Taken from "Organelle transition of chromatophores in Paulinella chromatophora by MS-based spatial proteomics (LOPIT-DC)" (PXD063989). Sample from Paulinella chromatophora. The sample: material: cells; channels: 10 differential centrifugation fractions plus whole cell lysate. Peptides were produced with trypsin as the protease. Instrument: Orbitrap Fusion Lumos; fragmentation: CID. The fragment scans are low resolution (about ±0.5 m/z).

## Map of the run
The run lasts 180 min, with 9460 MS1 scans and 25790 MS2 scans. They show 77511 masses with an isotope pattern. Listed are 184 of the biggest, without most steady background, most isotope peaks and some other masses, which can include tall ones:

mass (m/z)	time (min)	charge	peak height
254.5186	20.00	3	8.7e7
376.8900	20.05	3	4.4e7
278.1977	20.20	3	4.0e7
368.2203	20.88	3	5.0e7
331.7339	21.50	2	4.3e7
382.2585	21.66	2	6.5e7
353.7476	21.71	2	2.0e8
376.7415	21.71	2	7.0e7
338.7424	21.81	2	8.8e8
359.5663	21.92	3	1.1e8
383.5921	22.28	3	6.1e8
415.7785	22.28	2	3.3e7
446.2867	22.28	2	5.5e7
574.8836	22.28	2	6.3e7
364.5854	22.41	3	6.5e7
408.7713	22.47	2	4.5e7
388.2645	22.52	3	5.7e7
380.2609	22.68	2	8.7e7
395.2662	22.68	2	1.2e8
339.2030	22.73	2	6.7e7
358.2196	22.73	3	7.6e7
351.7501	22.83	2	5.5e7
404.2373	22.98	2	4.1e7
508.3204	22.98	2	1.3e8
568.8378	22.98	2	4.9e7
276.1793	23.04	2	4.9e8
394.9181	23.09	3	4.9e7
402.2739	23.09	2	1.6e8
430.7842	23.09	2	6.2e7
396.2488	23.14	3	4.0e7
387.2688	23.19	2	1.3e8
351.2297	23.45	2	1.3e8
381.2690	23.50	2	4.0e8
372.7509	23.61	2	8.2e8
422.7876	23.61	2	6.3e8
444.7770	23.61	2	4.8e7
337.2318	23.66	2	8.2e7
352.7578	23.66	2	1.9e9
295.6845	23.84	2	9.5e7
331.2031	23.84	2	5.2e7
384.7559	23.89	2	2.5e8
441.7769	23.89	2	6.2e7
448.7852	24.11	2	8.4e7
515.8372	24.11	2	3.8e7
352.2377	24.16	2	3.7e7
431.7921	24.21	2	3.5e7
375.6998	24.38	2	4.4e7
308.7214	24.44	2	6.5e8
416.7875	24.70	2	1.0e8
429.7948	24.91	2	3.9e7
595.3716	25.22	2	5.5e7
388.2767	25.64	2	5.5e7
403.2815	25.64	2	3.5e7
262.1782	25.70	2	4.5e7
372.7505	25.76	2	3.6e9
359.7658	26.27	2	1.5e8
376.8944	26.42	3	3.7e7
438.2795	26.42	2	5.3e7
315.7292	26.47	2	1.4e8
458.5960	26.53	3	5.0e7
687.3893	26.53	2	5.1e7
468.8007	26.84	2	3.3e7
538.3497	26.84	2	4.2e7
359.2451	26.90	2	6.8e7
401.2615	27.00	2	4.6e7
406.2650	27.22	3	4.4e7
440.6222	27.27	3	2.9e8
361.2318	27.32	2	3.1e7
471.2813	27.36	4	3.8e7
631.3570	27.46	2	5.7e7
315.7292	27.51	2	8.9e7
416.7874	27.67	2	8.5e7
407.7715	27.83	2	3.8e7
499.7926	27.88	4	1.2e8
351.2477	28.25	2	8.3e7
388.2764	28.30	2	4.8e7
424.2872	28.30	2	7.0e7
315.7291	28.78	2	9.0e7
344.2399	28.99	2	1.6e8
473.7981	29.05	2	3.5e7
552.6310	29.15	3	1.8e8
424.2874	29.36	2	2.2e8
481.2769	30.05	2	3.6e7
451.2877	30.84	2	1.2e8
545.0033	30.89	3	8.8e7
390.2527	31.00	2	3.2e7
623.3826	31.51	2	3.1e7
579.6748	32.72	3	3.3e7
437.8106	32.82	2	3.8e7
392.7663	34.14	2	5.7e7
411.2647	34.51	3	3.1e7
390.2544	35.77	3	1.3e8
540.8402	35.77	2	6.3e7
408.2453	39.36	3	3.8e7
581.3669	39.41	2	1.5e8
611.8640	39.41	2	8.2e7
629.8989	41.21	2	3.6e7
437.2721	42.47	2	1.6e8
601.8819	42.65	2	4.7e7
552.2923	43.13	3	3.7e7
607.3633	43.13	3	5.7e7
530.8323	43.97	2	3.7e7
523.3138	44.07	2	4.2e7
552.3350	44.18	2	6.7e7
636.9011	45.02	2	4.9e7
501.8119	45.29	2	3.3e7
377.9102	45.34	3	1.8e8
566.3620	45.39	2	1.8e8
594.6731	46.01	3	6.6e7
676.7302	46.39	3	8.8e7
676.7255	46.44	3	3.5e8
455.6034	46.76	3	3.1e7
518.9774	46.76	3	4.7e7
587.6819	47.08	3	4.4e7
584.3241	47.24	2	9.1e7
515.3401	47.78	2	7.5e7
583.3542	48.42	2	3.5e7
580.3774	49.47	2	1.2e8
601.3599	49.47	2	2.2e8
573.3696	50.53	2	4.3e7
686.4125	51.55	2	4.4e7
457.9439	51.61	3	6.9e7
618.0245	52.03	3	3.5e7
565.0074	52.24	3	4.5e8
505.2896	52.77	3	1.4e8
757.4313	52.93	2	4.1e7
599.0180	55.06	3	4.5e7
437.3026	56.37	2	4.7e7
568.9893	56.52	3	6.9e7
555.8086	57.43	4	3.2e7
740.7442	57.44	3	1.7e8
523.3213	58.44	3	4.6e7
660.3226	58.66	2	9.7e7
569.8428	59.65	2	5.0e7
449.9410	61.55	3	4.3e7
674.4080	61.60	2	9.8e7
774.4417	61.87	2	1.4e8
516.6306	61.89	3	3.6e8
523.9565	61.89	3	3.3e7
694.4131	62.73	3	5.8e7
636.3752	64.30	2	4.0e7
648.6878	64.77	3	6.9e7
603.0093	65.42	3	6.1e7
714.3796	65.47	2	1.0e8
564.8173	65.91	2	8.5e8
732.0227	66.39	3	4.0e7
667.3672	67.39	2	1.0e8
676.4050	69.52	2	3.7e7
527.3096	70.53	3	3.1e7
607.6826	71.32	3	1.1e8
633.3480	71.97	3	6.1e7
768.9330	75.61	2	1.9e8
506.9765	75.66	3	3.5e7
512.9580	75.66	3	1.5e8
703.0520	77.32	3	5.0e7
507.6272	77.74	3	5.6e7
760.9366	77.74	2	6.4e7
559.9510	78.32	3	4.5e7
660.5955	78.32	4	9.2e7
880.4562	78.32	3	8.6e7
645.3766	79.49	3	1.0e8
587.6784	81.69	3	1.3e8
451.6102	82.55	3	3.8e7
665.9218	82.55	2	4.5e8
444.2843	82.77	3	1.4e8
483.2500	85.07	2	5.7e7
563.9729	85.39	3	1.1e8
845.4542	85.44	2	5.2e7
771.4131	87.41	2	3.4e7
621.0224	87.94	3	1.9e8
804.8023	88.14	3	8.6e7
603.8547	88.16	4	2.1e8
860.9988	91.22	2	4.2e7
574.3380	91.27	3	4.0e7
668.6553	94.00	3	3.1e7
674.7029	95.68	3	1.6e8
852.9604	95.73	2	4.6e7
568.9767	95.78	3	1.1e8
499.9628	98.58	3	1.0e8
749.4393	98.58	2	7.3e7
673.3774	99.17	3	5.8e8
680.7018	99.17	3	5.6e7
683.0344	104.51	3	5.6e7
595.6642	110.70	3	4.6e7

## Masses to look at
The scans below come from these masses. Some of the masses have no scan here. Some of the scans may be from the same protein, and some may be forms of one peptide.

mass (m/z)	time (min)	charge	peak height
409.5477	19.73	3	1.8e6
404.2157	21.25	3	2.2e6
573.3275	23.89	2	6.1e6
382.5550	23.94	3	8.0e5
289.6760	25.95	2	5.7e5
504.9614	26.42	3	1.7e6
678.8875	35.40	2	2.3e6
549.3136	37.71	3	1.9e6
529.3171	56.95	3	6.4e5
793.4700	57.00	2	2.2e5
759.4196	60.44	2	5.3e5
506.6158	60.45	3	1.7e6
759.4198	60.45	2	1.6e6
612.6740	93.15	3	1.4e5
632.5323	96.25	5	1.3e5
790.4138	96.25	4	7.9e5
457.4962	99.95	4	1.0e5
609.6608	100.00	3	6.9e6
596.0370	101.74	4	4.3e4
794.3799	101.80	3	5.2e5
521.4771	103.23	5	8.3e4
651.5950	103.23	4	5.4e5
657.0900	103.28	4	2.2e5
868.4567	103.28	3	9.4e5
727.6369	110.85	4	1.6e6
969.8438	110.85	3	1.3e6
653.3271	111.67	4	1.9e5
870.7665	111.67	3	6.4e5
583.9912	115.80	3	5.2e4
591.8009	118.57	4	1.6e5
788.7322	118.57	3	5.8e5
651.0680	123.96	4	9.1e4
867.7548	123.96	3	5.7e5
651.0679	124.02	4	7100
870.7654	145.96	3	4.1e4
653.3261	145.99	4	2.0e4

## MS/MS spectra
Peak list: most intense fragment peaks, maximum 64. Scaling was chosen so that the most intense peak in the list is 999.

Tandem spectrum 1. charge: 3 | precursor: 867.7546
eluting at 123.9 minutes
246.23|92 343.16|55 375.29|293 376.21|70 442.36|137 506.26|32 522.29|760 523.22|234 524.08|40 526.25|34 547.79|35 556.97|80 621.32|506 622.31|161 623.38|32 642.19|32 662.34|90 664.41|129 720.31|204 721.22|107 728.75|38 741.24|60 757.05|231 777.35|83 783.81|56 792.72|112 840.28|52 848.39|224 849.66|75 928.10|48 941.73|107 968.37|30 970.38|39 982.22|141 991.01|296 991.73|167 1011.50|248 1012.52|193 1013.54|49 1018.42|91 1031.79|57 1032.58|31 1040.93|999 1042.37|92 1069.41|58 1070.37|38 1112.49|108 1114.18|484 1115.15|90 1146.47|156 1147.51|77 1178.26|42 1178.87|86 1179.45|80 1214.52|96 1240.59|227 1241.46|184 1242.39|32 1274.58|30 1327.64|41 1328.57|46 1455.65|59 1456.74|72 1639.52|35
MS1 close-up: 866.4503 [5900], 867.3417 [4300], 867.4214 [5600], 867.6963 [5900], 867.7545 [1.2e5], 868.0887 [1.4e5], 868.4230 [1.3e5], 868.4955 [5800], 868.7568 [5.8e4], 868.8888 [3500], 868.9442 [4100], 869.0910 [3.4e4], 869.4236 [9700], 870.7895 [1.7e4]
Top candidate: [+229.1629]-LVGYDAYTQSQGAC[+47.9847]FVVFEAR
Probability correct: 90%
Other candidates: none found
From: Multifunctional fusion protein (rbcS, A6YIN0, Paulinella chromatophora)
Assigned peaks: {"y2": 246.23, "b1": 343.16, "y3": 375.29, "y3 isotope": 376.21, "b2": 442.36, "b7^2": 506.26, "y4": 522.29, "y4 isotope": 523.22, "y5": 621.32, "y5 isotope": 622.31, "b4": 662.34, "b10^2": 664.41, "y6": 720.31, "y6 isotope": 721.22, "b12^2": 757.05, "b5": 777.35, "b13^2": 792.72, "b6": 848.39, "b15^2": 941.73, "y17^2": 970.38, "b16-H2O^2": 982.22, "b16^2": 991.01, "b7": 1011.50, "b7 isotope": 1012.52, "y8": 1018.42, "b17^2": 1040.93, "b8": 1112.49, "b18^2": 1114.18, "y10": 1146.47, "y10 isotope": 1147.51, "b19^2": 1178.87, "b20^2": 1214.52, "b9": 1240.59, "b9 isotope": 1241.46, "y11": 1274.58, "b10": 1327.64, "b11": 1455.65}

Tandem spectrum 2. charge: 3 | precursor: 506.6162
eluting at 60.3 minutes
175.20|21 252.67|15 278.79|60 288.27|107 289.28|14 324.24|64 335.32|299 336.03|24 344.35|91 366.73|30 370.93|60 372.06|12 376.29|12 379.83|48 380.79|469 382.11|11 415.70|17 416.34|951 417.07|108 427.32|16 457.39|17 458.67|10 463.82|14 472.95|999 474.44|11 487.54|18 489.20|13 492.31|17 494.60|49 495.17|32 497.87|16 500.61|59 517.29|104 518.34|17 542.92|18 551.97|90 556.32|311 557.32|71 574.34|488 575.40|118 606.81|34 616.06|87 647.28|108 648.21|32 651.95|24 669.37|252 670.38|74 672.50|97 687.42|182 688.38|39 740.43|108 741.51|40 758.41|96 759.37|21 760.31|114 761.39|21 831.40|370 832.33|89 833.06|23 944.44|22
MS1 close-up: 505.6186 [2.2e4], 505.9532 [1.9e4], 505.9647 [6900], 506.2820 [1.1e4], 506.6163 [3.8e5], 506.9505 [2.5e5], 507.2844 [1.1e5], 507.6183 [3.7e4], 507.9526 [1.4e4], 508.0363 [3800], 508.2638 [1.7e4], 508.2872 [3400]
Top candidate: [+229.1629]-EQC[+57.0215]LALGTQLR
Probability correct: 99%
Other candidates: none found
From: Photosystem I reaction center subunit II (psaD, B1X522, Paulinella chromatophora)
Assigned peaks: {"y1": 175.20, "y5-H2O^2": 278.79, "y2": 288.27, "y6-H2O^2": 335.32, "y6^2": 344.35, "y7^2": 379.83, "b4^2": 380.79, "y3 or b5^2": 416.34, "b6^2": 472.95, "parent-H2O^3": 500.61, "y4": 517.29, "y4 isotope": 518.34, "b8^2": 551.97, "y5": 574.34, "y5 isotope": 575.40, "b9-H2O^2": 606.81, "b9^2": 616.06, "b3": 647.28, "b3 isotope": 648.21, "y6-H2O": 669.37, "b10^2": 672.50, "y6": 687.42, "y6 isotope": 688.38, "y7-H2O": 740.43, "y7-H2O isotope": 741.51, "y7": 758.41, "y7 isotope": 759.37, "b4": 760.31, "b4 isotope": 761.39, "b5": 831.40, "b5 isotope": 832.33, "b6": 944.44}

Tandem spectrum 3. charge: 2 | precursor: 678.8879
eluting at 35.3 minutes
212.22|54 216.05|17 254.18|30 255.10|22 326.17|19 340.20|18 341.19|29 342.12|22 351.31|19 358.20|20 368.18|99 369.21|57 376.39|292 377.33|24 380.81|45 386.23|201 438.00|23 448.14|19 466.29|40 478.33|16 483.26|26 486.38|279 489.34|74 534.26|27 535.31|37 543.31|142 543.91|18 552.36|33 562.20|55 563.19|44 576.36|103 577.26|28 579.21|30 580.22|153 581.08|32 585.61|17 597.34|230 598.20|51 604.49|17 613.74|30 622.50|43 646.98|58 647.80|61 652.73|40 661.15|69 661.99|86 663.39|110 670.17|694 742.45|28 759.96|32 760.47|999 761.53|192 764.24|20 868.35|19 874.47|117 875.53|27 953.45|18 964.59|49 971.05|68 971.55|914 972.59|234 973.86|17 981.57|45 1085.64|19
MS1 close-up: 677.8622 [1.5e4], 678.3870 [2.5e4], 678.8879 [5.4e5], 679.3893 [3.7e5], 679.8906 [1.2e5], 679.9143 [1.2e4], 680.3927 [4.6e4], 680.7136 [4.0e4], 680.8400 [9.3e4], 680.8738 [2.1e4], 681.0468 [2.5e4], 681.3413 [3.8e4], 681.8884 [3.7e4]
Top candidate: IGTNPNPSSLK[+229.1629]
Probability correct: 99%
Other candidates: none found
From: Photosystem I reaction center subunit II (psaD, B1X522, Paulinella chromatophora)
Assigned peaks: {"b3-H2O": 254.18, "b4-H2O": 368.18, "y1": 376.39, "y1 isotope": 377.33, "y5^2": 380.81, "b4": 386.23, "b5-NH3": 466.29, "b5": 483.26, "y7^2": 486.38, "y2": 489.34, "y8^2": 543.31, "y3": 576.36, "y3 isotope": 577.26, "b6-H2O": 579.21, "b6-NH3": 580.22, "b6-NH3 isotope": 581.08, "b6": 597.34, "b6 isotope": 598.20, "y10^2": 622.50, "y4": 663.39, "parent-H2O^2": 670.17, "y5-H2O": 742.45, "y5": 760.47, "y5 isotope": 761.53, "y6": 874.47, "y6 isotope": 875.53, "b10-NH3": 964.59, "y7": 971.55, "y7 isotope": 972.59, "b10": 981.57}

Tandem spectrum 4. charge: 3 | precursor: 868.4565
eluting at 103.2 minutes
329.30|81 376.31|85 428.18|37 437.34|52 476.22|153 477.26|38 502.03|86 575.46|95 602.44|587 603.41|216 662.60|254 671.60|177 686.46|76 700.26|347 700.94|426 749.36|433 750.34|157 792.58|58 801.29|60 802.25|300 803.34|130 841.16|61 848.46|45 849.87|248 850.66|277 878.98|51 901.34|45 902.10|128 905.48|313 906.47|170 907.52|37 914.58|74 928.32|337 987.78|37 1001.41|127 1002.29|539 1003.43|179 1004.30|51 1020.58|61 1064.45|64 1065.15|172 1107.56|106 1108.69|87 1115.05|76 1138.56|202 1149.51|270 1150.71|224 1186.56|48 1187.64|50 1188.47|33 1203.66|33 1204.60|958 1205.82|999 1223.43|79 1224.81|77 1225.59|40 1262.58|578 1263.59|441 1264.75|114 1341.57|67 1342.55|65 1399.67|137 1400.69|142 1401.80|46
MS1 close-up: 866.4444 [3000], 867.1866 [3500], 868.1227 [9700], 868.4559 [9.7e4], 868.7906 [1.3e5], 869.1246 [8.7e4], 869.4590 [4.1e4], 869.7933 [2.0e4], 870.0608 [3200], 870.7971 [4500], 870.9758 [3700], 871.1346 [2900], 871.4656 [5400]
Top candidate: [+229.1629]-VFPGGDAEFIHPSDGVFPEK[+229.1629]
Probability correct: 99%
Other candidates: none found
From: Photosystem I reaction center subunit II (psaD, B1X522, Paulinella chromatophora)
Assigned peaks: {"b1": 329.30, "y1": 376.31, "b2": 476.22, "b2 isotope": 477.26, "b9^2": 575.46, "y3": 602.44, "y3 isotope": 603.41, "b11^2": 700.26, "y4": 749.36, "y4 isotope": 750.34, "y12^2": 801.29, "b6": 802.25, "b6 isotope": 803.34, "y5": 848.46, "b14^2": 849.87, "y14^2": 901.34, "y6": 905.48, "y6 isotope": 906.47, "b16^2": 928.32, "b17^2": 1001.41, "b8": 1002.29, "y7": 1020.58, "y18^2": 1064.45, "y8": 1107.56, "y8 isotope": 1108.69, "y19^2": 1138.56, "b9": 1149.51, "b9 isotope": 1150.71, "y9-H2O": 1186.56, "y9-NH3": 1187.64, "y9-NH3 isotope": 1188.47, "y9": 1204.60, "b10": 1262.58, "b10 isotope": 1263.59, "y10": 1341.57, "y10 isotope": 1342.55, "b11": 1399.67, "b11 isotope": 1400.69}

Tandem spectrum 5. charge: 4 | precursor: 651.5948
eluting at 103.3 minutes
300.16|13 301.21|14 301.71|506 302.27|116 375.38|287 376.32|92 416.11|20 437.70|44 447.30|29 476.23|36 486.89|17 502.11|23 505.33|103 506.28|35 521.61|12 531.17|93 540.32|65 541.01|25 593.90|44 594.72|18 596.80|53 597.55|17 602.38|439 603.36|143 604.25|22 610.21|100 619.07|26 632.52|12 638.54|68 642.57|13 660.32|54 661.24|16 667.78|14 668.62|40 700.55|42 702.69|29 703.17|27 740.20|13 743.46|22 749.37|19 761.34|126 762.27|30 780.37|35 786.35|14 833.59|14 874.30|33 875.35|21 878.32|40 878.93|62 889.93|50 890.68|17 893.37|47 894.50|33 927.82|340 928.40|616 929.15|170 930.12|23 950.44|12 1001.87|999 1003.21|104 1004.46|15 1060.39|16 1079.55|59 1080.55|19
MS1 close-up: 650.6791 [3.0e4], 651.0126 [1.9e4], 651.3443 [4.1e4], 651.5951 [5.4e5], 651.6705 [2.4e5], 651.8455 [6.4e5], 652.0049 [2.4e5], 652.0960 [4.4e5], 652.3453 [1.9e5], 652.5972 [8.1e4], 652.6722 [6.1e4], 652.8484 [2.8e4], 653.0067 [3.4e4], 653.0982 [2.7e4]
Same neutral mass as scan 4, in a different charge state and at about the same time. Recurring here: scan 4's b2, b11^2, b16^2, b17^2 and y3.
Top candidate: [+229.1629]-VFPGGDAEFIHPSDGVFPEK[+229.1629]
Probability correct: 90%
Other candidates: none found
From: Photosystem I reaction center subunit II (psaD, B1X522, Paulinella chromatophora)
Assigned peaks: {"y3^2": 301.71, "y4^2": 375.38, "b2": 476.23, "y2": 505.33, "y2 isotope": 506.28, "y3": 602.38, "y3 isotope": 603.36, "b11^2": 700.55, "b16^2": 928.40, "b17^2": 1001.87}

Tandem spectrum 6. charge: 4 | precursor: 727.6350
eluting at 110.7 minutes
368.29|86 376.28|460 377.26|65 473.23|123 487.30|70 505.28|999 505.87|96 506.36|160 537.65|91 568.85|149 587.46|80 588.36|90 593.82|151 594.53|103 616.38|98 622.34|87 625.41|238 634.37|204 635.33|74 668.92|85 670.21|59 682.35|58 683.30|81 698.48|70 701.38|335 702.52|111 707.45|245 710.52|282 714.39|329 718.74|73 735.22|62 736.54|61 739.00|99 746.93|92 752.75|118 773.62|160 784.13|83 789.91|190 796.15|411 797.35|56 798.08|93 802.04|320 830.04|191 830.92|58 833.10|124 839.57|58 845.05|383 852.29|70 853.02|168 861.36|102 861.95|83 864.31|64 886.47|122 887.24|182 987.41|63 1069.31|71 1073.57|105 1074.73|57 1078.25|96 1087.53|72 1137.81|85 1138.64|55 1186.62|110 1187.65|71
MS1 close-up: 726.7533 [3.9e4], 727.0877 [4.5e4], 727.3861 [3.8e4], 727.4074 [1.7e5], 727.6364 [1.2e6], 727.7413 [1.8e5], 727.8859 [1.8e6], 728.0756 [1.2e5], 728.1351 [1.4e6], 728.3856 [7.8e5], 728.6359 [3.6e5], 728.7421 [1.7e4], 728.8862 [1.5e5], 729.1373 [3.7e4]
Top candidate: TTLSGQLPQFIGSTGGLLNSAETEEK[+229.1629]
Probability correct: 99%
Other candidates: none found
From: Photosystem I reaction center subunit II (psaD, B1X522, Paulinella chromatophora)
Assigned peaks: {"y4^2": 368.29, "y1": 376.28, "y1 isotope": 377.26, "y2-H2O": 487.30, "y2": 505.28, "y8^2": 568.85, "b6": 588.36, "y3-H2O": 616.38, "y9^2": 625.41, "y3": 634.37, "y3 isotope": 635.33, "b7-H2O": 683.30, "b7": 701.38, "b7 isotope": 702.52, "b14-H2O^2": 707.45, "y11^2": 710.52, "y12^2": 739.00, "b16^2": 773.62, "y13^2": 789.91, "b17^2": 830.04, "y14^2": 833.10, "y15^2": 861.36, "y5": 864.31, "b18^2": 886.47, "b10": 1073.57, "b10 isotope": 1074.73, "b22-H2O^2": 1078.25, "b22^2": 1087.53, "b23^2": 1137.81, "b11": 1186.62, "b11 isotope": 1187.65}

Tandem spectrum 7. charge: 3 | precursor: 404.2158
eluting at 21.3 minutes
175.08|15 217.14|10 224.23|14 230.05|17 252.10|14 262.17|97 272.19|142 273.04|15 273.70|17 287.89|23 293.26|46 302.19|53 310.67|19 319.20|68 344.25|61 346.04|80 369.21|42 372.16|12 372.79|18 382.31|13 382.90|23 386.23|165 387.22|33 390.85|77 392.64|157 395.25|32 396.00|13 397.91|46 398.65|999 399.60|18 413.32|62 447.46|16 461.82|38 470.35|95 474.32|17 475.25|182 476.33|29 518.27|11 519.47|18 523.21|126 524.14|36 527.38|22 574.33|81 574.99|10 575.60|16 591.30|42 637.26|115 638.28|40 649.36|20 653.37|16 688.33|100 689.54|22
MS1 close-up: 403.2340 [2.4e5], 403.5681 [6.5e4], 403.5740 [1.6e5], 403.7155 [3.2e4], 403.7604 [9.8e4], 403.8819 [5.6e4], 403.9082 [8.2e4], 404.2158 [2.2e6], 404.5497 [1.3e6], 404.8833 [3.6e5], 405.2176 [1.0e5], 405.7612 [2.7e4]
Top candidate: [+229.1629]-NMVNHNPR
Probability correct: 99%
Other candidates: none found
From: Photosystem I reaction center subunit II (psaD, B1X522, Paulinella chromatophora)
Assigned peaks: {"y4^2": 262.17, "y2": 272.19, "y5^2": 319.20, "b1": 344.25, "y3": 386.23, "y3 isotope": 387.22, "parent-H2O^3": 398.65, "b5^2": 413.32, "b6^2": 470.35, "b2": 475.25, "b2 isotope": 476.33, "y4": 523.21, "y4 isotope": 524.14, "b3": 574.33, "y5": 637.26, "y5 isotope": 638.28, "b4": 688.33}

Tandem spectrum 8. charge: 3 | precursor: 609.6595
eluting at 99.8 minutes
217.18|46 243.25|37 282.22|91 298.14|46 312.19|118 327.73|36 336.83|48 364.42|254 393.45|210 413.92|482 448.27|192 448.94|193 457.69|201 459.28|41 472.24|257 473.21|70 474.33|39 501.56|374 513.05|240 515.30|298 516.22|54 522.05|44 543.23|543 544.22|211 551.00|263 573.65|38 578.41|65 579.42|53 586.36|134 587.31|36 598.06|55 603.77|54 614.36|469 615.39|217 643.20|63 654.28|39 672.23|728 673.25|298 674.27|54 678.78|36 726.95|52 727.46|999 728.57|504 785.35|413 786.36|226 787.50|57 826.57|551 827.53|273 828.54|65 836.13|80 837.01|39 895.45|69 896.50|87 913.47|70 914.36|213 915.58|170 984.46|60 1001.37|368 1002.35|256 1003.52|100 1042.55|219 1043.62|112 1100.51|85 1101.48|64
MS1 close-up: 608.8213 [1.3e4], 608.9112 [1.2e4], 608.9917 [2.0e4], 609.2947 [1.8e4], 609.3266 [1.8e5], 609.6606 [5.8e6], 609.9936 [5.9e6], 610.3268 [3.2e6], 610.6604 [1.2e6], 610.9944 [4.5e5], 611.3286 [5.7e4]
Top candidate: [+229.1629]-DLGVIVSELEAC[+57.0215]HR
Probability correct: 99%
Other candidates: none found
From: Multifunctional fusion protein (rbcS, A6YIN0, Paulinella chromatophora)
Assigned peaks: {"y2": 312.19, "y5^2": 336.83, "b5^2": 364.42, "y6^2": 393.45, "b6^2": 413.92, "b7-H2O^2": 448.27, "y7^2 or b7^2": 457.69, "y3": 472.24, "y3 isotope": 473.21, "y8^2": 501.56, "b8-H2O^2": 513.05, "b3": 515.30, "b3 isotope": 516.22, "y4": 543.23, "y4 isotope": 544.22, "y9^2": 551.00, "b9^2": 578.41, "a4": 586.36, "b4": 614.36, "b4 isotope": 615.39, "y5-H2O": 654.28, "y5": 672.23, "y5 isotope": 673.25, "b5": 727.46, "b5 isotope": 728.57, "y6": 785.35, "y6 isotope": 786.36, "b6": 826.57, "b6 isotope": 827.53, "b7": 913.47, "y7": 914.36, "y8-NH3": 984.46, "y8": 1001.37, "y8 isotope": 1002.35, "b8": 1042.55, "b8 isotope": 1043.62, "y9": 1100.51, "y9 isotope": 1101.48}

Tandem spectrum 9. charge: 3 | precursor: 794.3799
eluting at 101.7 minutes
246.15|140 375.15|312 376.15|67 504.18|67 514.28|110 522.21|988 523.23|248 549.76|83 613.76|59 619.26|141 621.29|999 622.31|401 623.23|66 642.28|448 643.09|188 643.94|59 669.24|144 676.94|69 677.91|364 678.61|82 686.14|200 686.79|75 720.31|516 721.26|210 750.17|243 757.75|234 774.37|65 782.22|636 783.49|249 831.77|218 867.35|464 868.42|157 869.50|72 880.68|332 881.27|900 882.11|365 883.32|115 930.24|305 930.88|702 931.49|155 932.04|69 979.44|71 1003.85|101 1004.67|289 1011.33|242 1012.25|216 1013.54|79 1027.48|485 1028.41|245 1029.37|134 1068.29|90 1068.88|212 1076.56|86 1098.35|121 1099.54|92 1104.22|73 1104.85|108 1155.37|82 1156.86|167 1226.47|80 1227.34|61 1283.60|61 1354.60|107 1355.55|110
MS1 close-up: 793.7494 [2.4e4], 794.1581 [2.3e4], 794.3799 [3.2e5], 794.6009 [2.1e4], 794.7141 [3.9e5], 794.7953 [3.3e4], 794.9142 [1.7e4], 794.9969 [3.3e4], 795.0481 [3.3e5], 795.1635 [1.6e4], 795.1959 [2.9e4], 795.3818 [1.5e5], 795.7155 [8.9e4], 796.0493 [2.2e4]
Against scan 1, the neutral mass is about 220.12 Da lighter. Shared peaks include that scan's y2, y3, y4, y5 and y6. Shifted by that mass, divided by the ion's charge: that scan's b15^2 to 831.77, b16^2 to 881.27, b17^2 to 930.88, b18^2 to 1003.85, b19^2 to 1068.88.
Top candidate: LVGYDAYTQSQGAC[+57.0215]FVVFEAR
Probability correct: 99%
Other candidates: none found
From: Multifunctional fusion protein (rbcS, A6YIN0, Paulinella chromatophora)
Assigned peaks: {"y2": 246.15, "y3": 375.15, "y3 isotope": 376.15, "y4-H2O": 504.18, "y8^2": 514.28, "y4": 522.21, "y4 isotope": 523.23, "b10^2 or y9^2": 549.76, "b11^2": 613.76, "b6": 619.26, "y5": 621.29, "y5 isotope": 622.31, "y11^2 or b12^2": 642.28, "y12-H2O^2": 676.94, "b13^2": 677.91, "y12^2": 686.14, "y6": 720.31, "y6 isotope": 721.26, "y13^2": 750.17, "b14^2": 757.75, "b7": 782.22, "b15^2": 831.77, "y7": 867.35, "y7 isotope": 868.42, "b16^2": 881.27, "b17^2": 930.88, "b18^2": 1003.85, "b9": 1011.33, "y8": 1027.48, "y8 isotope": 1028.41, "b19^2": 1068.88, "b10 or y9": 1098.35, "b20^2": 1104.22, "y10": 1155.37, "b11": 1226.47, "b11 isotope": 1227.34, "b13": 1354.60, "b13 isotope": 1355.55}

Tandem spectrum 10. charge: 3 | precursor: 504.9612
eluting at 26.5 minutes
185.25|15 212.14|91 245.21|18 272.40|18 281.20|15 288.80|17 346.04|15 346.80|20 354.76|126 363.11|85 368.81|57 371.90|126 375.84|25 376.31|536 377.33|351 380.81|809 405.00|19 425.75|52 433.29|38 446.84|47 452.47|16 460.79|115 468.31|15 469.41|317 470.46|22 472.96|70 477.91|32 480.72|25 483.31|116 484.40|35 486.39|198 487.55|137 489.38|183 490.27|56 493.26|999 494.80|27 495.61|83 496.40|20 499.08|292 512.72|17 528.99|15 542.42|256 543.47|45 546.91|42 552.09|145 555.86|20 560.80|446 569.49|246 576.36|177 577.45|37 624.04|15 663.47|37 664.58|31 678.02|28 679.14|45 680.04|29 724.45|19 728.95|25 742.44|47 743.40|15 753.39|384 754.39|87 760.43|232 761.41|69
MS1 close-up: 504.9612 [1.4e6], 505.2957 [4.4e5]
Relative to scan 3, the neutral mass is about 156.10 Da heavier. Shared peaks include scan 3's y1, y2, y3, y4, y5, y5^2 and y7^2. Shifted by that mass: scan 3's b4 to 542.42 (b5 here), b6 to 753.39 (b7 here).
Top candidate: RIGTNPNPSSLK[+229.1629]
Probability correct: 99%
Other candidates: none found
From: Photosystem I reaction center subunit II (psaD, B1X522, Paulinella chromatophora)
Assigned peaks: {"y1": 376.31, "y5^2": 380.81, "b8^2": 425.75, "b9^2": 469.41, "y7^2": 486.39, "y2": 489.38, "y2 isotope": 490.27, "parent-H2O^3": 499.08, "b5": 542.42, "b11^2": 569.49, "y3": 576.36, "y3 isotope": 577.45, "y4": 663.47, "y5-H2O": 742.44, "y5-H2O isotope": 743.40, "b7": 753.39, "b7 isotope": 754.39, "y5": 760.43, "y5 isotope": 761.41}

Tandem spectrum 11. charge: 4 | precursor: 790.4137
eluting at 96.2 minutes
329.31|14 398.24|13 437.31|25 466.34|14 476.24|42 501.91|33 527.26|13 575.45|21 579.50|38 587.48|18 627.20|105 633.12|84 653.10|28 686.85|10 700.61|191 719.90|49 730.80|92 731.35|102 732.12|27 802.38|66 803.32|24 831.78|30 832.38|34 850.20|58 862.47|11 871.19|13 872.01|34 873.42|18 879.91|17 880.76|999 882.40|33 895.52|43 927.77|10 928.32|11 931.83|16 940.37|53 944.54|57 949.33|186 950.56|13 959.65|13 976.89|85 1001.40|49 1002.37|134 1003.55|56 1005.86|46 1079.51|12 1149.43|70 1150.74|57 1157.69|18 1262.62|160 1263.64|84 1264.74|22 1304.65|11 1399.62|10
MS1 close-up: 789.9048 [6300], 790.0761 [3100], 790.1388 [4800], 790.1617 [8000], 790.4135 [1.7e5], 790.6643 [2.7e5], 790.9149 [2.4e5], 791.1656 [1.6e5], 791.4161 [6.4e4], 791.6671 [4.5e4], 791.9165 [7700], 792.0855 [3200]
Against scan 5, this peptide measures about 555.28 Da heavier. Recurring here: that scan's b2, b11^2 and b17^2. Shifted by that mass, divided by the ion's charge: that scan's y3^2 to 579.50 (y8^2 here).
Top candidate: [+229.1629]-VFPGGDAEFIHPSDGVFPEK[+229.1629]VNEGR
Probability correct: 99%
Other candidates: none found
From: Photosystem I reaction center subunit II (psaD, B1X522, Paulinella chromatophora)
Assigned peaks: {"b2": 476.24, "y8^2": 579.50, "y15-H2O^3": 627.20, "y15^3": 633.12, "b11^2": 700.61, "y11^2": 731.35, "b6": 802.38, "b6 isotope": 803.32, "y13^2": 832.38, "b7": 873.42, "y14^2": 880.76, "y15^2": 949.33, "b23^3": 976.89, "b17^2": 1001.40, "b8": 1002.37, "b8 isotope": 1003.55, "b9": 1149.43, "b10": 1262.62, "b10 isotope": 1263.64, "y9": 1304.65, "b11": 1399.62}

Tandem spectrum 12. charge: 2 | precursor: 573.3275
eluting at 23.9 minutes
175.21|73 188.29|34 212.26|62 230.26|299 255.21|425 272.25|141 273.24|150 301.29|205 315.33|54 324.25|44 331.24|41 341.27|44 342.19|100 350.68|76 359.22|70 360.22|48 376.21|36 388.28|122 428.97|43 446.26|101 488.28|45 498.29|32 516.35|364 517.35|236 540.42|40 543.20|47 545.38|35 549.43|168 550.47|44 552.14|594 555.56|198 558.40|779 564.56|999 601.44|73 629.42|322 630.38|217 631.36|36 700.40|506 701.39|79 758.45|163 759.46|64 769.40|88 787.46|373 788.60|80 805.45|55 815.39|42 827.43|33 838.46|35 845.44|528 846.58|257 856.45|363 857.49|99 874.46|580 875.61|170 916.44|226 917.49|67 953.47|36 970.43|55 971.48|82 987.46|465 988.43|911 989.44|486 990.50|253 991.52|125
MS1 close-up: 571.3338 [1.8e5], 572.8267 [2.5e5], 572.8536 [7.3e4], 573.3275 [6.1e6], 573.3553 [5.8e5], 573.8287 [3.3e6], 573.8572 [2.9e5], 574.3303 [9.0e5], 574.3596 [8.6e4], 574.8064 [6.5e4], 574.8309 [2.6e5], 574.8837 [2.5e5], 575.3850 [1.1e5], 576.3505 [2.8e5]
Top candidate: [+229.1629]-ASQIASSPR
Probability correct: 99%
Other candidates: none found
From: Photosystem I iron-sulfur center (psaC, B1X4N8, Paulinella chromatophora)
Assigned peaks: {"y1": 175.21, "y2-NH3": 255.21, "y2": 272.25, "a1": 273.24, "b1": 301.29, "y3-H2O": 341.27, "y3-NH3": 342.19, "y3": 359.22, "b2": 388.28, "y4": 446.26, "a3": 488.28, "b3-H2O": 498.29, "b3": 516.35, "parent-H2O^2": 564.56, "a4": 601.44, "b4": 629.42, "y6": 630.38, "y6 isotope": 631.36, "b5": 700.40, "b5 isotope": 701.39, "y7": 758.45, "b6-H2O": 769.40, "b6": 787.46, "b6 isotope": 788.60, "y8-H2O": 827.43, "y8": 845.44, "y8 isotope": 846.58, "b7-H2O": 856.45, "b7": 874.46, "b7 isotope": 875.61, "b8-H2O": 953.47, "b8": 971.48}

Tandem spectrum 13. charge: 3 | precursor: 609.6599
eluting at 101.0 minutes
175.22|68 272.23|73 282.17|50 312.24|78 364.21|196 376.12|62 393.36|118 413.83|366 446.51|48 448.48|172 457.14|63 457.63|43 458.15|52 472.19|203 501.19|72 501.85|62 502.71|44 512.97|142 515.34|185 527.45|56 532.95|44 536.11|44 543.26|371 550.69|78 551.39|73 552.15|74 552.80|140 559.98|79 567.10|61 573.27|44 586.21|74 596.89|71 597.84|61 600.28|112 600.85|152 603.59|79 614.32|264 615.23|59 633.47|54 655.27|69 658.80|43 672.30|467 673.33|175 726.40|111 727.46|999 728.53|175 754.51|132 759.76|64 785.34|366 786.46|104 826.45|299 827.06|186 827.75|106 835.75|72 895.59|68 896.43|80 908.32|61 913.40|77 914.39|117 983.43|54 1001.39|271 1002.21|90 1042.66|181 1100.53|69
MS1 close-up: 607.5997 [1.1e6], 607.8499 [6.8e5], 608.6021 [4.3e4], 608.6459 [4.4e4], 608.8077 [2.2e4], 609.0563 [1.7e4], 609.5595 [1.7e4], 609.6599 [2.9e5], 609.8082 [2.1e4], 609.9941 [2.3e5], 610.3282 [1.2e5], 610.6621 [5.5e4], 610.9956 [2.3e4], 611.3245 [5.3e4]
Same precursor as scan 8. Recurring here: that scan's y5, y6, y6^2, y7, y8, y8^2, y9 and y9^2.
Top candidate: [+229.1629]-DLGVIVSELEAC[+57.0215]HR
Probability correct: 99%
Other candidates: none found
From: Multifunctional fusion protein (rbcS, A6YIN0, Paulinella chromatophora)
Assigned peaks: {"y1": 175.22, "y4^2": 272.23, "y2": 312.24, "b5^2": 364.21, "y6^2": 393.36, "b6^2": 413.83, "b7-H2O^2": 448.48, "y3": 472.19, "y8^2": 501.19, "b8-H2O^2": 512.97, "b3": 515.34, "y4": 543.26, "y9^2": 550.69, "b4": 614.32, "b4 isotope": 615.23, "y5-NH3": 655.27, "y5": 672.30, "y5 isotope": 673.33, "b5": 727.46, "b5 isotope": 728.53, "y6": 785.34, "y6 isotope": 786.46, "b6": 826.45, "b13^2": 827.06, "b7-H2O": 895.59, "y7-H2O": 896.43, "b7": 913.40, "y7": 914.39, "y8-H2O": 983.43, "y8": 1001.39, "y8 isotope": 1002.21, "b8": 1042.66, "y9": 1100.53}

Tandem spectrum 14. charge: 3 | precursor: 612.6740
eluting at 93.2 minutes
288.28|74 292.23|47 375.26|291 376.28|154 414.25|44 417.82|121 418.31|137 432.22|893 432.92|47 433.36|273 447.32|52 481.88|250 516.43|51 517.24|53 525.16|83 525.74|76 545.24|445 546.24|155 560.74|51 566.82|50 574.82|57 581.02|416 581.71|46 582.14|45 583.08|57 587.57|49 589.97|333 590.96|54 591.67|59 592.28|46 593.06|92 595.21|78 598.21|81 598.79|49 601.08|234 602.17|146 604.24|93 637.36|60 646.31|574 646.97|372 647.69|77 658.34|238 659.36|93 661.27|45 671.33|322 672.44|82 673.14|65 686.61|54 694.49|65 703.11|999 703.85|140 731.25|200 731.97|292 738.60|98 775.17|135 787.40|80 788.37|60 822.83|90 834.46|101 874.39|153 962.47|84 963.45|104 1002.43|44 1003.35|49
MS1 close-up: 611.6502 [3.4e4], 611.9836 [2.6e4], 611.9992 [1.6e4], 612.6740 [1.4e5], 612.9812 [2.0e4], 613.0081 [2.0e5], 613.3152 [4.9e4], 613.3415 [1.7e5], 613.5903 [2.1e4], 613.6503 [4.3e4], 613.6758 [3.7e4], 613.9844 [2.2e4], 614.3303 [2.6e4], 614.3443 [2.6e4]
Top candidate: [+229.1629]-LEQAYQSELIGSIR
Probability correct: 99%
Other candidates: none found
From: 4-hydroxy-3-methylbut-2-enyl diphosphate reductase (PCC_0512, B1X4S8, Paulinella chromatophora)
Assigned peaks: {"y2": 288.28, "y3": 375.26, "y4-H2O": 414.25, "y4": 432.22, "b6^2": 481.88, "b7^2": 525.16, "y5": 545.24, "y5 isotope": 546.24, "b8-H2O^2": 581.02, "b8^2": 589.97, "b9^2": 646.31, "y6": 658.34, "y6 isotope": 659.36, "b4": 671.33, "b4 isotope": 672.44, "b10^2": 703.11, "b11^2": 731.25, "b12^2": 775.17, "y7": 787.40, "b5": 834.46, "y8": 874.39, "b6": 962.47, "y9": 1002.43}

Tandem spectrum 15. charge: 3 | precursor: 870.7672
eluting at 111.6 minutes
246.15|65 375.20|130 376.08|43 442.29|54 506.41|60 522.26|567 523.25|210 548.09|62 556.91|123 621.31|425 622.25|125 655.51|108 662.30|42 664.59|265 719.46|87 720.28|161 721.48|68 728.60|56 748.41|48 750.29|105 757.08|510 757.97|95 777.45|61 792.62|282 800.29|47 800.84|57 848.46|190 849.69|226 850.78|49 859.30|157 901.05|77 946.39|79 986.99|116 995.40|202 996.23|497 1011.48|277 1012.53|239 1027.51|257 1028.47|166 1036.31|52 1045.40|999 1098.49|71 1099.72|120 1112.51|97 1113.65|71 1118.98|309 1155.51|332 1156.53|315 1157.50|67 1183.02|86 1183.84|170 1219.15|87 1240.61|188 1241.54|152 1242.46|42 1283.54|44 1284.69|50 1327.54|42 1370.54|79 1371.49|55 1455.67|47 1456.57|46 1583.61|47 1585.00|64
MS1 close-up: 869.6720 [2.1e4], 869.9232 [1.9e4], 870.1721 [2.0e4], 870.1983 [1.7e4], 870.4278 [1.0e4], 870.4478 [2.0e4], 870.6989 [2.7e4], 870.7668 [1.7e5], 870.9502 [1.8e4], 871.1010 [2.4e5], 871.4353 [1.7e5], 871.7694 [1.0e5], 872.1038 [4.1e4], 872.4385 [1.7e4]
Relative to scan 9, this peptide measures about 229.16 Da heavier. The peaks in common include that scan's y2, y3, y4, y5, y6, y8, y10 and y13^2. Moved by the same mass, divided by the ion's charge: that scan's b6 to 848.46, b7 to 1011.48, b9 to 1240.61, b11 to 1455.67, b11^2 to 728.60.
Top candidate: [+229.1629]-LVGYDAYTQSQGAC[+57.0215]FVVFEAR
Probability correct: 99%
Other candidates: none found
From: Multifunctional fusion protein (rbcS, A6YIN0, Paulinella chromatophora)
Assigned peaks: {"y2": 246.15, "y3": 375.20, "y3 isotope": 376.08, "b2": 442.29, "y4": 522.26, "y4 isotope": 523.25, "b8^2": 556.91, "y5": 621.31, "y5 isotope": 622.25, "b10-H2O^2": 655.51, "b4": 662.30, "b10^2": 664.59, "b11-H2O^2": 719.46, "y6": 720.28, "b11^2": 728.60, "y13^2": 750.29, "b12^2": 757.08, "b5": 777.45, "b13^2": 792.62, "y14^2": 800.84, "b6": 848.46, "b15^2": 946.39, "b16^2": 995.40, "b7": 1011.48, "y8": 1027.51, "y8 isotope": 1028.47, "b17^2": 1045.40, "y9": 1098.49, "b8": 1112.51, "b8 isotope": 1113.65, "b18^2": 1118.98, "y10": 1155.51, "b19^2": 1183.02, "b9": 1240.61, "b9 isotope": 1241.54, "y11": 1283.54, "b10": 1327.54, "y12": 1370.54, "y12 isotope": 1371.49, "b11": 1455.67, "b11 isotope": 1456.57}

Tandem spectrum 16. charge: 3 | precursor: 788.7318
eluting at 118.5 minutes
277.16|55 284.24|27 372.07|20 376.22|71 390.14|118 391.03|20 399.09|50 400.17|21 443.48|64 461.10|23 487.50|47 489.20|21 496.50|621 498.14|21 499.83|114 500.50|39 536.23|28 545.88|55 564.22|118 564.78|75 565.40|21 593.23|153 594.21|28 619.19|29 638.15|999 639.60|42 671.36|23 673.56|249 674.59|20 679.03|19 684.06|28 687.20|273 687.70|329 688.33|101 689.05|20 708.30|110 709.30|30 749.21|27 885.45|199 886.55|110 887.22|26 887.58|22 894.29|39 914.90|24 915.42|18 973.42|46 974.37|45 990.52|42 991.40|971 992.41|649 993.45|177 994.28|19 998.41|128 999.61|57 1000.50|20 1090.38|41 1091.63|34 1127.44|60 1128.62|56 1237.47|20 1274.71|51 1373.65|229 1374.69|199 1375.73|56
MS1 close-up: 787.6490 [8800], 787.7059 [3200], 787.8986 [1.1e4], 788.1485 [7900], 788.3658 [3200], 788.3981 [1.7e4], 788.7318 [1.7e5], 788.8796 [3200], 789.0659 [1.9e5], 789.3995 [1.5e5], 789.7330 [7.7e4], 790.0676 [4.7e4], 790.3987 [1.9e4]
Top candidate: [+229.1629]-AC[+57.0215]PLDVLEM[+15.9949]VPWDGC[+57.0215]K[+229.1629]
Probability correct: 99%
Other candidates: none found
From: Photosystem I iron-sulfur center (psaC, B1X4N8, Paulinella chromatophora)
Assigned peaks: {"y1": 376.22, "b2": 461.10, "y6^2": 496.50, "b7^2": 499.83, "y2": 536.23, "y7^2": 545.88, "b8^2": 564.22, "y3": 593.23, "y3 isotope": 594.21, "y8^2": 619.19, "b9^2": 638.15, "b4": 671.36, "b10^2": 687.70, "y4": 708.30, "y4 isotope": 709.30, "b6": 885.45, "y5": 894.29, "b14^2": 914.90, "y6-H2O": 973.42, "y6": 991.40, "y6 isotope": 992.41, "b7": 998.41, "y7": 1090.38, "b8": 1127.44, "y8": 1237.47, "b9": 1274.71, "b10": 1373.65, "b10 isotope": 1374.69}

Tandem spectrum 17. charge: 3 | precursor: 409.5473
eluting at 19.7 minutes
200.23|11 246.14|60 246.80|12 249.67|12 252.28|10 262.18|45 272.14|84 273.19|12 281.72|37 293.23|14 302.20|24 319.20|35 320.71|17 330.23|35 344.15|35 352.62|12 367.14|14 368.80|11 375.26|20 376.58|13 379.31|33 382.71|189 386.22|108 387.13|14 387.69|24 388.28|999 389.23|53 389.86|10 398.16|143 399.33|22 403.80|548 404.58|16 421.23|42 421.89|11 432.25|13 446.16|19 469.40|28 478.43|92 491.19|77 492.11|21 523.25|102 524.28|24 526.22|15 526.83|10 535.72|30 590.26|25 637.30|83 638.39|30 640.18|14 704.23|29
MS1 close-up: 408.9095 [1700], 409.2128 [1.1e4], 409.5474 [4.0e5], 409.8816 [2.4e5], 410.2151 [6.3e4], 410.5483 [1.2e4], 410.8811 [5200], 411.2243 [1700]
Against scan 7, this peptide measures about 15.99 Da heavier. Recurring here: that scan's b1, y2, y3, y4, y4^2, y5 and y5^2. Shifted by that mass, divided by the ion's charge: scan 7's b2 to 491.19, b3 to 590.26, b4 to 704.23, b5^2 to 421.23, b6^2 to 478.43.
Top candidate: [+229.1629]-NM[+15.9949]VNHNPR
Probability correct: 99%
Other candidates: none found
From: Photosystem I reaction center subunit II (psaD, B1X522, Paulinella chromatophora)
Assigned peaks: {"y4^2": 262.18, "y2": 272.14, "y5^2": 319.20, "b1": 344.15, "y3": 386.22, "y3 isotope": 387.13, "parent-H2O^3": 403.80, "b5^2": 421.23, "b6^2": 478.43, "b2": 491.19, "b2 isotope": 492.11, "y4": 523.25, "y4 isotope": 524.28, "b3": 590.26, "y5": 637.30, "y5 isotope": 638.39, "b4": 704.23}

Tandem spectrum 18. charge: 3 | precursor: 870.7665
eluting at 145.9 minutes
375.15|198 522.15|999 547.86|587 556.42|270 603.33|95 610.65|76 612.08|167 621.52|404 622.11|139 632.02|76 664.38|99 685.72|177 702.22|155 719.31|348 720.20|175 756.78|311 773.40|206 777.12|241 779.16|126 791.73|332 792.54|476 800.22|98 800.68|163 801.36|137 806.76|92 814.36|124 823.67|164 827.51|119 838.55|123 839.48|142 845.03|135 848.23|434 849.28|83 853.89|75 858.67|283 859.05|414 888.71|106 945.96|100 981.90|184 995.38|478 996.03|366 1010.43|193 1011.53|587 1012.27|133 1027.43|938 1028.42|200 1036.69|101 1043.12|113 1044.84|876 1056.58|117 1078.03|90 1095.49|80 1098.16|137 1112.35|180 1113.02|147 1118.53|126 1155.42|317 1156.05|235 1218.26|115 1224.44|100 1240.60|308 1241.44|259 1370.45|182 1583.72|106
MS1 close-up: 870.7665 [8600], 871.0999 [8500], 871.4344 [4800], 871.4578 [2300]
The same precursor as scan 15, but 34 min later. Shared peaks include scan 15's b18^2, y3, y4, y5, y8, y10, y12 and y14^2.
Top candidate: [+229.1629]-LVGYDAYTQSQGAC[+57.0215]FVVFEAR
Probability correct: 99%
Other candidates: none found
From: Multifunctional fusion protein (rbcS, A6YIN0, Paulinella chromatophora)
Assigned peaks: {"y3": 375.15, "y4": 522.15, "y5-H2O": 603.33, "y5": 621.52, "b10^2": 664.38, "y12^2": 685.72, "b11-H2O^2": 719.31, "b12^2": 756.78, "b13^2": 792.54, "y14^2": 800.68, "b6": 848.23, "b6 isotope": 849.28, "b15^2": 945.96, "b16^2": 995.38, "y8-NH3": 1010.43, "b7": 1011.53, "y8": 1027.43, "y8 isotope": 1028.42, "b17^2": 1044.84, "y18^2": 1056.58, "b8": 1112.35, "b18^2": 1118.53, "y10": 1155.42, "b9": 1240.60, "b9 isotope": 1241.44, "y12": 1370.45, "b13": 1583.72}

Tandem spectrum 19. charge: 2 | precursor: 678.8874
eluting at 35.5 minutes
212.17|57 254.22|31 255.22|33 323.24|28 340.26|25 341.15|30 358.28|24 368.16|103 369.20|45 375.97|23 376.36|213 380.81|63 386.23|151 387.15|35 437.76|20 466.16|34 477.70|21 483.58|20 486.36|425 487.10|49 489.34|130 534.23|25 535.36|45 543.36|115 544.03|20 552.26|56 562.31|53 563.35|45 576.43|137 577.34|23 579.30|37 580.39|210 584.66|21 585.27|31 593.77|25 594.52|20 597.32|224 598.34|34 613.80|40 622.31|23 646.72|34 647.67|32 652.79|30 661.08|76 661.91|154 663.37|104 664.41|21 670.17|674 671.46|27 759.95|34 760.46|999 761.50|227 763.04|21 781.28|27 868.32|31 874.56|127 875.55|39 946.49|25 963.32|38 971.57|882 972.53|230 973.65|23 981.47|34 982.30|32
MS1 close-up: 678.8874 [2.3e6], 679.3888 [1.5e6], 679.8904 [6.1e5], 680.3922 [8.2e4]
Same precursor as scan 3 and at about the same time. Shared peaks include that scan's y2, y3, y4, y5, y6, y7, y7^2 and y8^2.
Top candidate: IGTNPNPSSLK[+229.1629]
Probability correct: 99%
Other candidates: none found
From: Photosystem I reaction center subunit II (psaD, B1X522, Paulinella chromatophora)
Assigned peaks: {"b3-H2O": 254.22, "b4-H2O": 368.16, "y1": 376.36, "b4": 386.23, "b4 isotope": 387.15, "y6^2": 437.76, "b5-NH3": 466.16, "y7^2": 486.36, "y2": 489.34, "y8^2": 543.36, "y3": 576.43, "y3 isotope": 577.34, "b6-H2O": 579.30, "b6-NH3": 580.39, "b6": 597.32, "b6 isotope": 598.34, "y4": 663.37, "y4 isotope": 664.41, "parent-H2O^2": 670.17, "y5": 760.46, "y5 isotope": 761.50, "y6": 874.56, "y6 isotope": 875.55, "y7": 971.57, "y7 isotope": 972.53, "b10": 981.47}

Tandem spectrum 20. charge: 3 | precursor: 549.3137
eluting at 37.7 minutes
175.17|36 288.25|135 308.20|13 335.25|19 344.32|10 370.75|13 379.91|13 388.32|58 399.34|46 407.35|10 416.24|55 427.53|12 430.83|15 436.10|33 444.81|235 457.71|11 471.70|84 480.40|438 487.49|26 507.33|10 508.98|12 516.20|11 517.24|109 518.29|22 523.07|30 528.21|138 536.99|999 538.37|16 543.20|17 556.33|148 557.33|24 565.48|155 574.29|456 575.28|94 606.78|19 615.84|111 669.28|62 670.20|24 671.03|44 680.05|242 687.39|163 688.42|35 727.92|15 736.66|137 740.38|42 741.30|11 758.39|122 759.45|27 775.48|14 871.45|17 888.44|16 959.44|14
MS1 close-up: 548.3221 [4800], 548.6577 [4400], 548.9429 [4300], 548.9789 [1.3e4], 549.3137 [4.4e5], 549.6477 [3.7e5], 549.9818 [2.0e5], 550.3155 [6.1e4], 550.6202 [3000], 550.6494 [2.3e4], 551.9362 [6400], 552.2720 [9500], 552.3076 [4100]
Relative to scan 2, this peptide measures about 128.09 Da heavier. The peaks in common include that scan's y1, y2, y4, y5, y6 and y7. Moved by the same mass, divided by the ion's charge: that scan's b4^2 to 444.81 (b5^2 here), b6^2 to 536.99 (b7^2 here), b8^2 to 615.84 (b9^2 here), b9^2 to 680.05 (b10^2 here), b10^2 to 736.66 (b11^2 here).
Top candidate: [+229.1629]-KEQC[+57.0215]LALGTQLR
Probability correct: 65%
Other candidates: K[+229.1629]EQC[+57.0215]LALGTQLR [30%]
The peaks do not settle the modification site.
From: Photosystem I reaction center subunit II (psaD, B1X522, Paulinella chromatophora)
Assigned peaks (top candidate): {"y1": 175.17, "y2": 288.25, "b4^2": 388.32, "y3": 416.24, "b5^2": 444.81, "b6-NH3^2 or b6-H2O^2": 471.70, "b6^2": 480.40, "y4": 517.24, "y4 isotope": 518.29, "b7-H2O^2 or b7-NH3^2": 528.21, "b7^2": 536.99, "y5-H2O or b8-H2O^2": 556.33, "b8^2": 565.48, "y5": 574.29, "y5 isotope": 575.28, "b9^2": 615.84, "b10-H2O^2": 671.03, "b10^2": 680.05, "y6": 687.39, "y6 isotope": 688.42, "b11^2": 736.66, "y7-H2O": 740.38, "y7-H2O isotope": 741.30, "y7": 758.39, "y7 isotope": 759.45}

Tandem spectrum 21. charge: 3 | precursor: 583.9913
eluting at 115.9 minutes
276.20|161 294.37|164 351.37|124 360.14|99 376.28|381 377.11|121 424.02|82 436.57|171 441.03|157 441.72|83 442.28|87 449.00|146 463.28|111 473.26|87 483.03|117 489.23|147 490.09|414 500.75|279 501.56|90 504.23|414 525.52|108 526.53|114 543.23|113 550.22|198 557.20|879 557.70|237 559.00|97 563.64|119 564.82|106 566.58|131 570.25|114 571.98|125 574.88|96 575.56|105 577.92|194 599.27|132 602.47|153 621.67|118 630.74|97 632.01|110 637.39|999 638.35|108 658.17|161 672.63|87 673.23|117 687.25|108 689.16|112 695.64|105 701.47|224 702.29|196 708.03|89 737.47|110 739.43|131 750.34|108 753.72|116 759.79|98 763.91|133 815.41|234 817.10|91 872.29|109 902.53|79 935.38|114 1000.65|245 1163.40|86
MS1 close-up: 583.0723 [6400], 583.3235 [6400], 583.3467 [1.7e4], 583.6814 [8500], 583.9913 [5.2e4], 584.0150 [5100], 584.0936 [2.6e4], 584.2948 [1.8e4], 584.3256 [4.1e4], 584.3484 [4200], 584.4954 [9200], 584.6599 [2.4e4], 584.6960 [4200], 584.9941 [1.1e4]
Top candidate: [+229.1629]-TLEEIGQIFDVTR
Probability correct: 99%
Other candidates: none found
From: RNA polymerase sigma factor (rpoDI, B1X5Q2, Paulinella chromatophora)
Assigned peaks: {"y2": 276.20, "y4-NH3": 473.26, "y4": 490.09, "b7^2": 500.75, "b8^2": 557.20, "y5": 637.39, "y5 isotope": 638.35, "y6": 750.34, "b5": 815.41, "y8": 935.38, "b7": 1000.65}

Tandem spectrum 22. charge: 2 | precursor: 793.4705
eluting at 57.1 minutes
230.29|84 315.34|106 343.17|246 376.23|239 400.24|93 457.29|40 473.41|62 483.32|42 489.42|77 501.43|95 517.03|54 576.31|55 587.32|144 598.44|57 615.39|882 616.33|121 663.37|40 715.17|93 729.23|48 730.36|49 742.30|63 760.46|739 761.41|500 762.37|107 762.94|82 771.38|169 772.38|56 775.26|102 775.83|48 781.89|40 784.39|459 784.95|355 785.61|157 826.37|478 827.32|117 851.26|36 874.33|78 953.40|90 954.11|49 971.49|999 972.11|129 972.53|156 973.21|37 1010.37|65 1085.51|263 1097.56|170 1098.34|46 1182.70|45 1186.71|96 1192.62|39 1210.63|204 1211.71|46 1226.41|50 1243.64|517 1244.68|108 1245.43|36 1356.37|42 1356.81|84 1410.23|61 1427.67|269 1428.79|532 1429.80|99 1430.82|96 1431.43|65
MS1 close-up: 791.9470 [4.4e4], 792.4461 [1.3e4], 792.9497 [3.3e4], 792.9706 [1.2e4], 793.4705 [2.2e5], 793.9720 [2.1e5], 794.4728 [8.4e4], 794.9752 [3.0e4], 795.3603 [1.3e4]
Relative to scan 3, this peptide measures about 229.17 Da heavier. Shared peaks include scan 3's y1, y2, y3, y4, y5, y6 and y7. Shifted by that mass: scan 3's b4 to 615.39, b6 to 826.37, b10 to 1210.63.
Top candidate: [+229.1629]-IGTNPNPSSLK[+229.1629]
Probability correct: 99%
Other candidates: none found
From: Photosystem I reaction center subunit II (psaD, B1X522, Paulinella chromatophora)
Assigned peaks: {"a1": 315.34, "b1": 343.17, "y1": 376.23, "b2": 400.24, "a3": 473.41, "b3-H2O": 483.32, "y2": 489.42, "b3": 501.43, "y3": 576.31, "a4": 587.32, "b4-NH3": 598.44, "b4": 615.39, "b4 isotope": 616.33, "y4": 663.37, "y5": 760.46, "parent-H2O^2": 784.39, "b6": 826.37, "b6 isotope": 827.32, "y6": 874.33, "y7": 971.49, "b8": 1010.37, "y8": 1085.51, "b9": 1097.56, "a10": 1182.70, "y9": 1186.71, "b10-H2O": 1192.62, "b10": 1210.63, "b10 isotope": 1211.71, "y10": 1243.64, "y10 isotope": 1244.68}

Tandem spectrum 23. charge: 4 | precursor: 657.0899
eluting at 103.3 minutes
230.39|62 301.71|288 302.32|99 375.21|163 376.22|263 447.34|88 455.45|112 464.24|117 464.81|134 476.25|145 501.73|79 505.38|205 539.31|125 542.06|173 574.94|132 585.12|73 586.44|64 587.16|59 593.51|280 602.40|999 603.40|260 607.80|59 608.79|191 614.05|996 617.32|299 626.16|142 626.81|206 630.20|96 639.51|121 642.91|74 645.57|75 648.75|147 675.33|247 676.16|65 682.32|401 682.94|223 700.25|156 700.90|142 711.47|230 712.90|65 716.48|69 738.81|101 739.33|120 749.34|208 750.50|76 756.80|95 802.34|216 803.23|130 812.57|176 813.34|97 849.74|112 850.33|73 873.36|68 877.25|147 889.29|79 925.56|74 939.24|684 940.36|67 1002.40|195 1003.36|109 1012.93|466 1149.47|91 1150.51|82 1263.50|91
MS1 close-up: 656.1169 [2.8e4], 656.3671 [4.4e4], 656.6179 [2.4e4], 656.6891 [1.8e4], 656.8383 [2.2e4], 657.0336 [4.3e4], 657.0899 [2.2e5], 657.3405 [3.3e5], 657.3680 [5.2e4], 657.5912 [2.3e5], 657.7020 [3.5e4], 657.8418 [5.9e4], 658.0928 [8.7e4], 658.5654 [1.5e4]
Top candidate: no reliable match

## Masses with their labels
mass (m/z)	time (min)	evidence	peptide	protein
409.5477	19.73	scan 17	[+229.1629]-NM[+15.9949]VNHNPR	psaD
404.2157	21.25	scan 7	[+229.1629]-NMVNHNPR	psaD
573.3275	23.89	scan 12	[+229.1629]-ASQIASSPR	psaC
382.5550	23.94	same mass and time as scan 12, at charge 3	[+229.1629]-ASQIASSPR	psaC
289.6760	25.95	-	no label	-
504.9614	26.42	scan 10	RIGTNPNPSSLK[+229.1629]	psaD
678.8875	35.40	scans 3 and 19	IGTNPNPSSLK[+229.1629]	psaD
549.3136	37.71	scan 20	[+229.1629]-KEQC[+57.0215]LALGTQLR (site uncertain)	psaD
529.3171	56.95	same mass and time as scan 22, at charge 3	[+229.1629]-IGTNPNPSSLK[+229.1629]	psaD
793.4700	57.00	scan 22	[+229.1629]-IGTNPNPSSLK[+229.1629]	psaD
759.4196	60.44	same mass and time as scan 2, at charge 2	[+229.1629]-EQC[+57.0215]LALGTQLR	psaD
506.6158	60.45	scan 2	[+229.1629]-EQC[+57.0215]LALGTQLR	psaD
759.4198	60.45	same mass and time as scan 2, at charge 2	[+229.1629]-EQC[+57.0215]LALGTQLR	psaD
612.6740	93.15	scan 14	[+229.1629]-LEQAYQSELIGSIR	4-hydroxy-3-methylbut-2-enyl diphosphate reductase (B1X4S8)
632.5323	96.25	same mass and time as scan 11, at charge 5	[+229.1629]-VFPGGDAEFIHPSDGVFPEK[+229.1629]VNEGR	psaD
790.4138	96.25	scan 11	[+229.1629]-VFPGGDAEFIHPSDGVFPEK[+229.1629]VNEGR	psaD
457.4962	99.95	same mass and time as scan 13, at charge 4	[+229.1629]-DLGVIVSELEAC[+57.0215]HR	rbcS
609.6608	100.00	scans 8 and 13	[+229.1629]-DLGVIVSELEAC[+57.0215]HR	rbcS
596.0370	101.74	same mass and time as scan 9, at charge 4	LVGYDAYTQSQGAC[+57.0215]FVVFEAR	rbcS
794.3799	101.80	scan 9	LVGYDAYTQSQGAC[+57.0215]FVVFEAR	rbcS
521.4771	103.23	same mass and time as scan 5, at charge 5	[+229.1629]-VFPGGDAEFIHPSDGVFPEK[+229.1629]	psaD
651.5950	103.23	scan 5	[+229.1629]-VFPGGDAEFIHPSDGVFPEK[+229.1629]	psaD
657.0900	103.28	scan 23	no label	-
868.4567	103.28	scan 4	[+229.1629]-VFPGGDAEFIHPSDGVFPEK[+229.1629]	psaD
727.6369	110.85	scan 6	TTLSGQLPQFIGSTGGLLNSAETEEK[+229.1629]	psaD
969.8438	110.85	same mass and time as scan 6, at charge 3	TTLSGQLPQFIGSTGGLLNSAETEEK[+229.1629]	psaD
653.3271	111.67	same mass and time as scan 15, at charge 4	[+229.1629]-LVGYDAYTQSQGAC[+57.0215]FVVFEAR	rbcS
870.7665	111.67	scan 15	[+229.1629]-LVGYDAYTQSQGAC[+57.0215]FVVFEAR	rbcS
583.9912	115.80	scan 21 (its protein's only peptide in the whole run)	[+229.1629]-TLEEIGQIFDVTR	rpoDI (rests on one peptide)
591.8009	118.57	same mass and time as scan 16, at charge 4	[+229.1629]-AC[+57.0215]PLDVLEM[+15.9949]VPWDGC[+57.0215]K[+229.1629]	psaC
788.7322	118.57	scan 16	[+229.1629]-AC[+57.0215]PLDVLEM[+15.9949]VPWDGC[+57.0215]K[+229.1629]	psaC
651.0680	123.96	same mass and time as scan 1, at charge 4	[+229.1629]-LVGYDAYTQSQGAC[+47.9847]FVVFEAR	rbcS
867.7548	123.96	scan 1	[+229.1629]-LVGYDAYTQSQGAC[+47.9847]FVVFEAR	rbcS
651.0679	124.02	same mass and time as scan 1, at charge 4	[+229.1629]-LVGYDAYTQSQGAC[+47.9847]FVVFEAR	rbcS
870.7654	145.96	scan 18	[+229.1629]-LVGYDAYTQSQGAC[+57.0215]FVVFEAR	rbcS
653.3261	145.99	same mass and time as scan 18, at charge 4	[+229.1629]-LVGYDAYTQSQGAC[+57.0215]FVVFEAR	rbcS

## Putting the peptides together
- Scans 1, 8, 9, 13, 15 and 18: 2 peptides of Multifunctional fusion protein (rbcS, A6YIN0, Paulinella chromatophora). These scans cover residues 71-84 and 93-113 of its 113 residues.
- Scans 2, 3, 4, 5, 6, 7, 10, 11, 17, 19, 20 and 22: 8 peptides of Photosystem I reaction center subunit II (psaD, B1X522, Paulinella chromatophora). These scans cover residues 2-27, 62-73 and 88-132 of its 141 residues.
- Scans 12 and 16: 2 peptides of Photosystem I iron-sulfur center (psaC, B1X4N8, Paulinella chromatophora). These scans cover residues 20-44 of its 81 residues.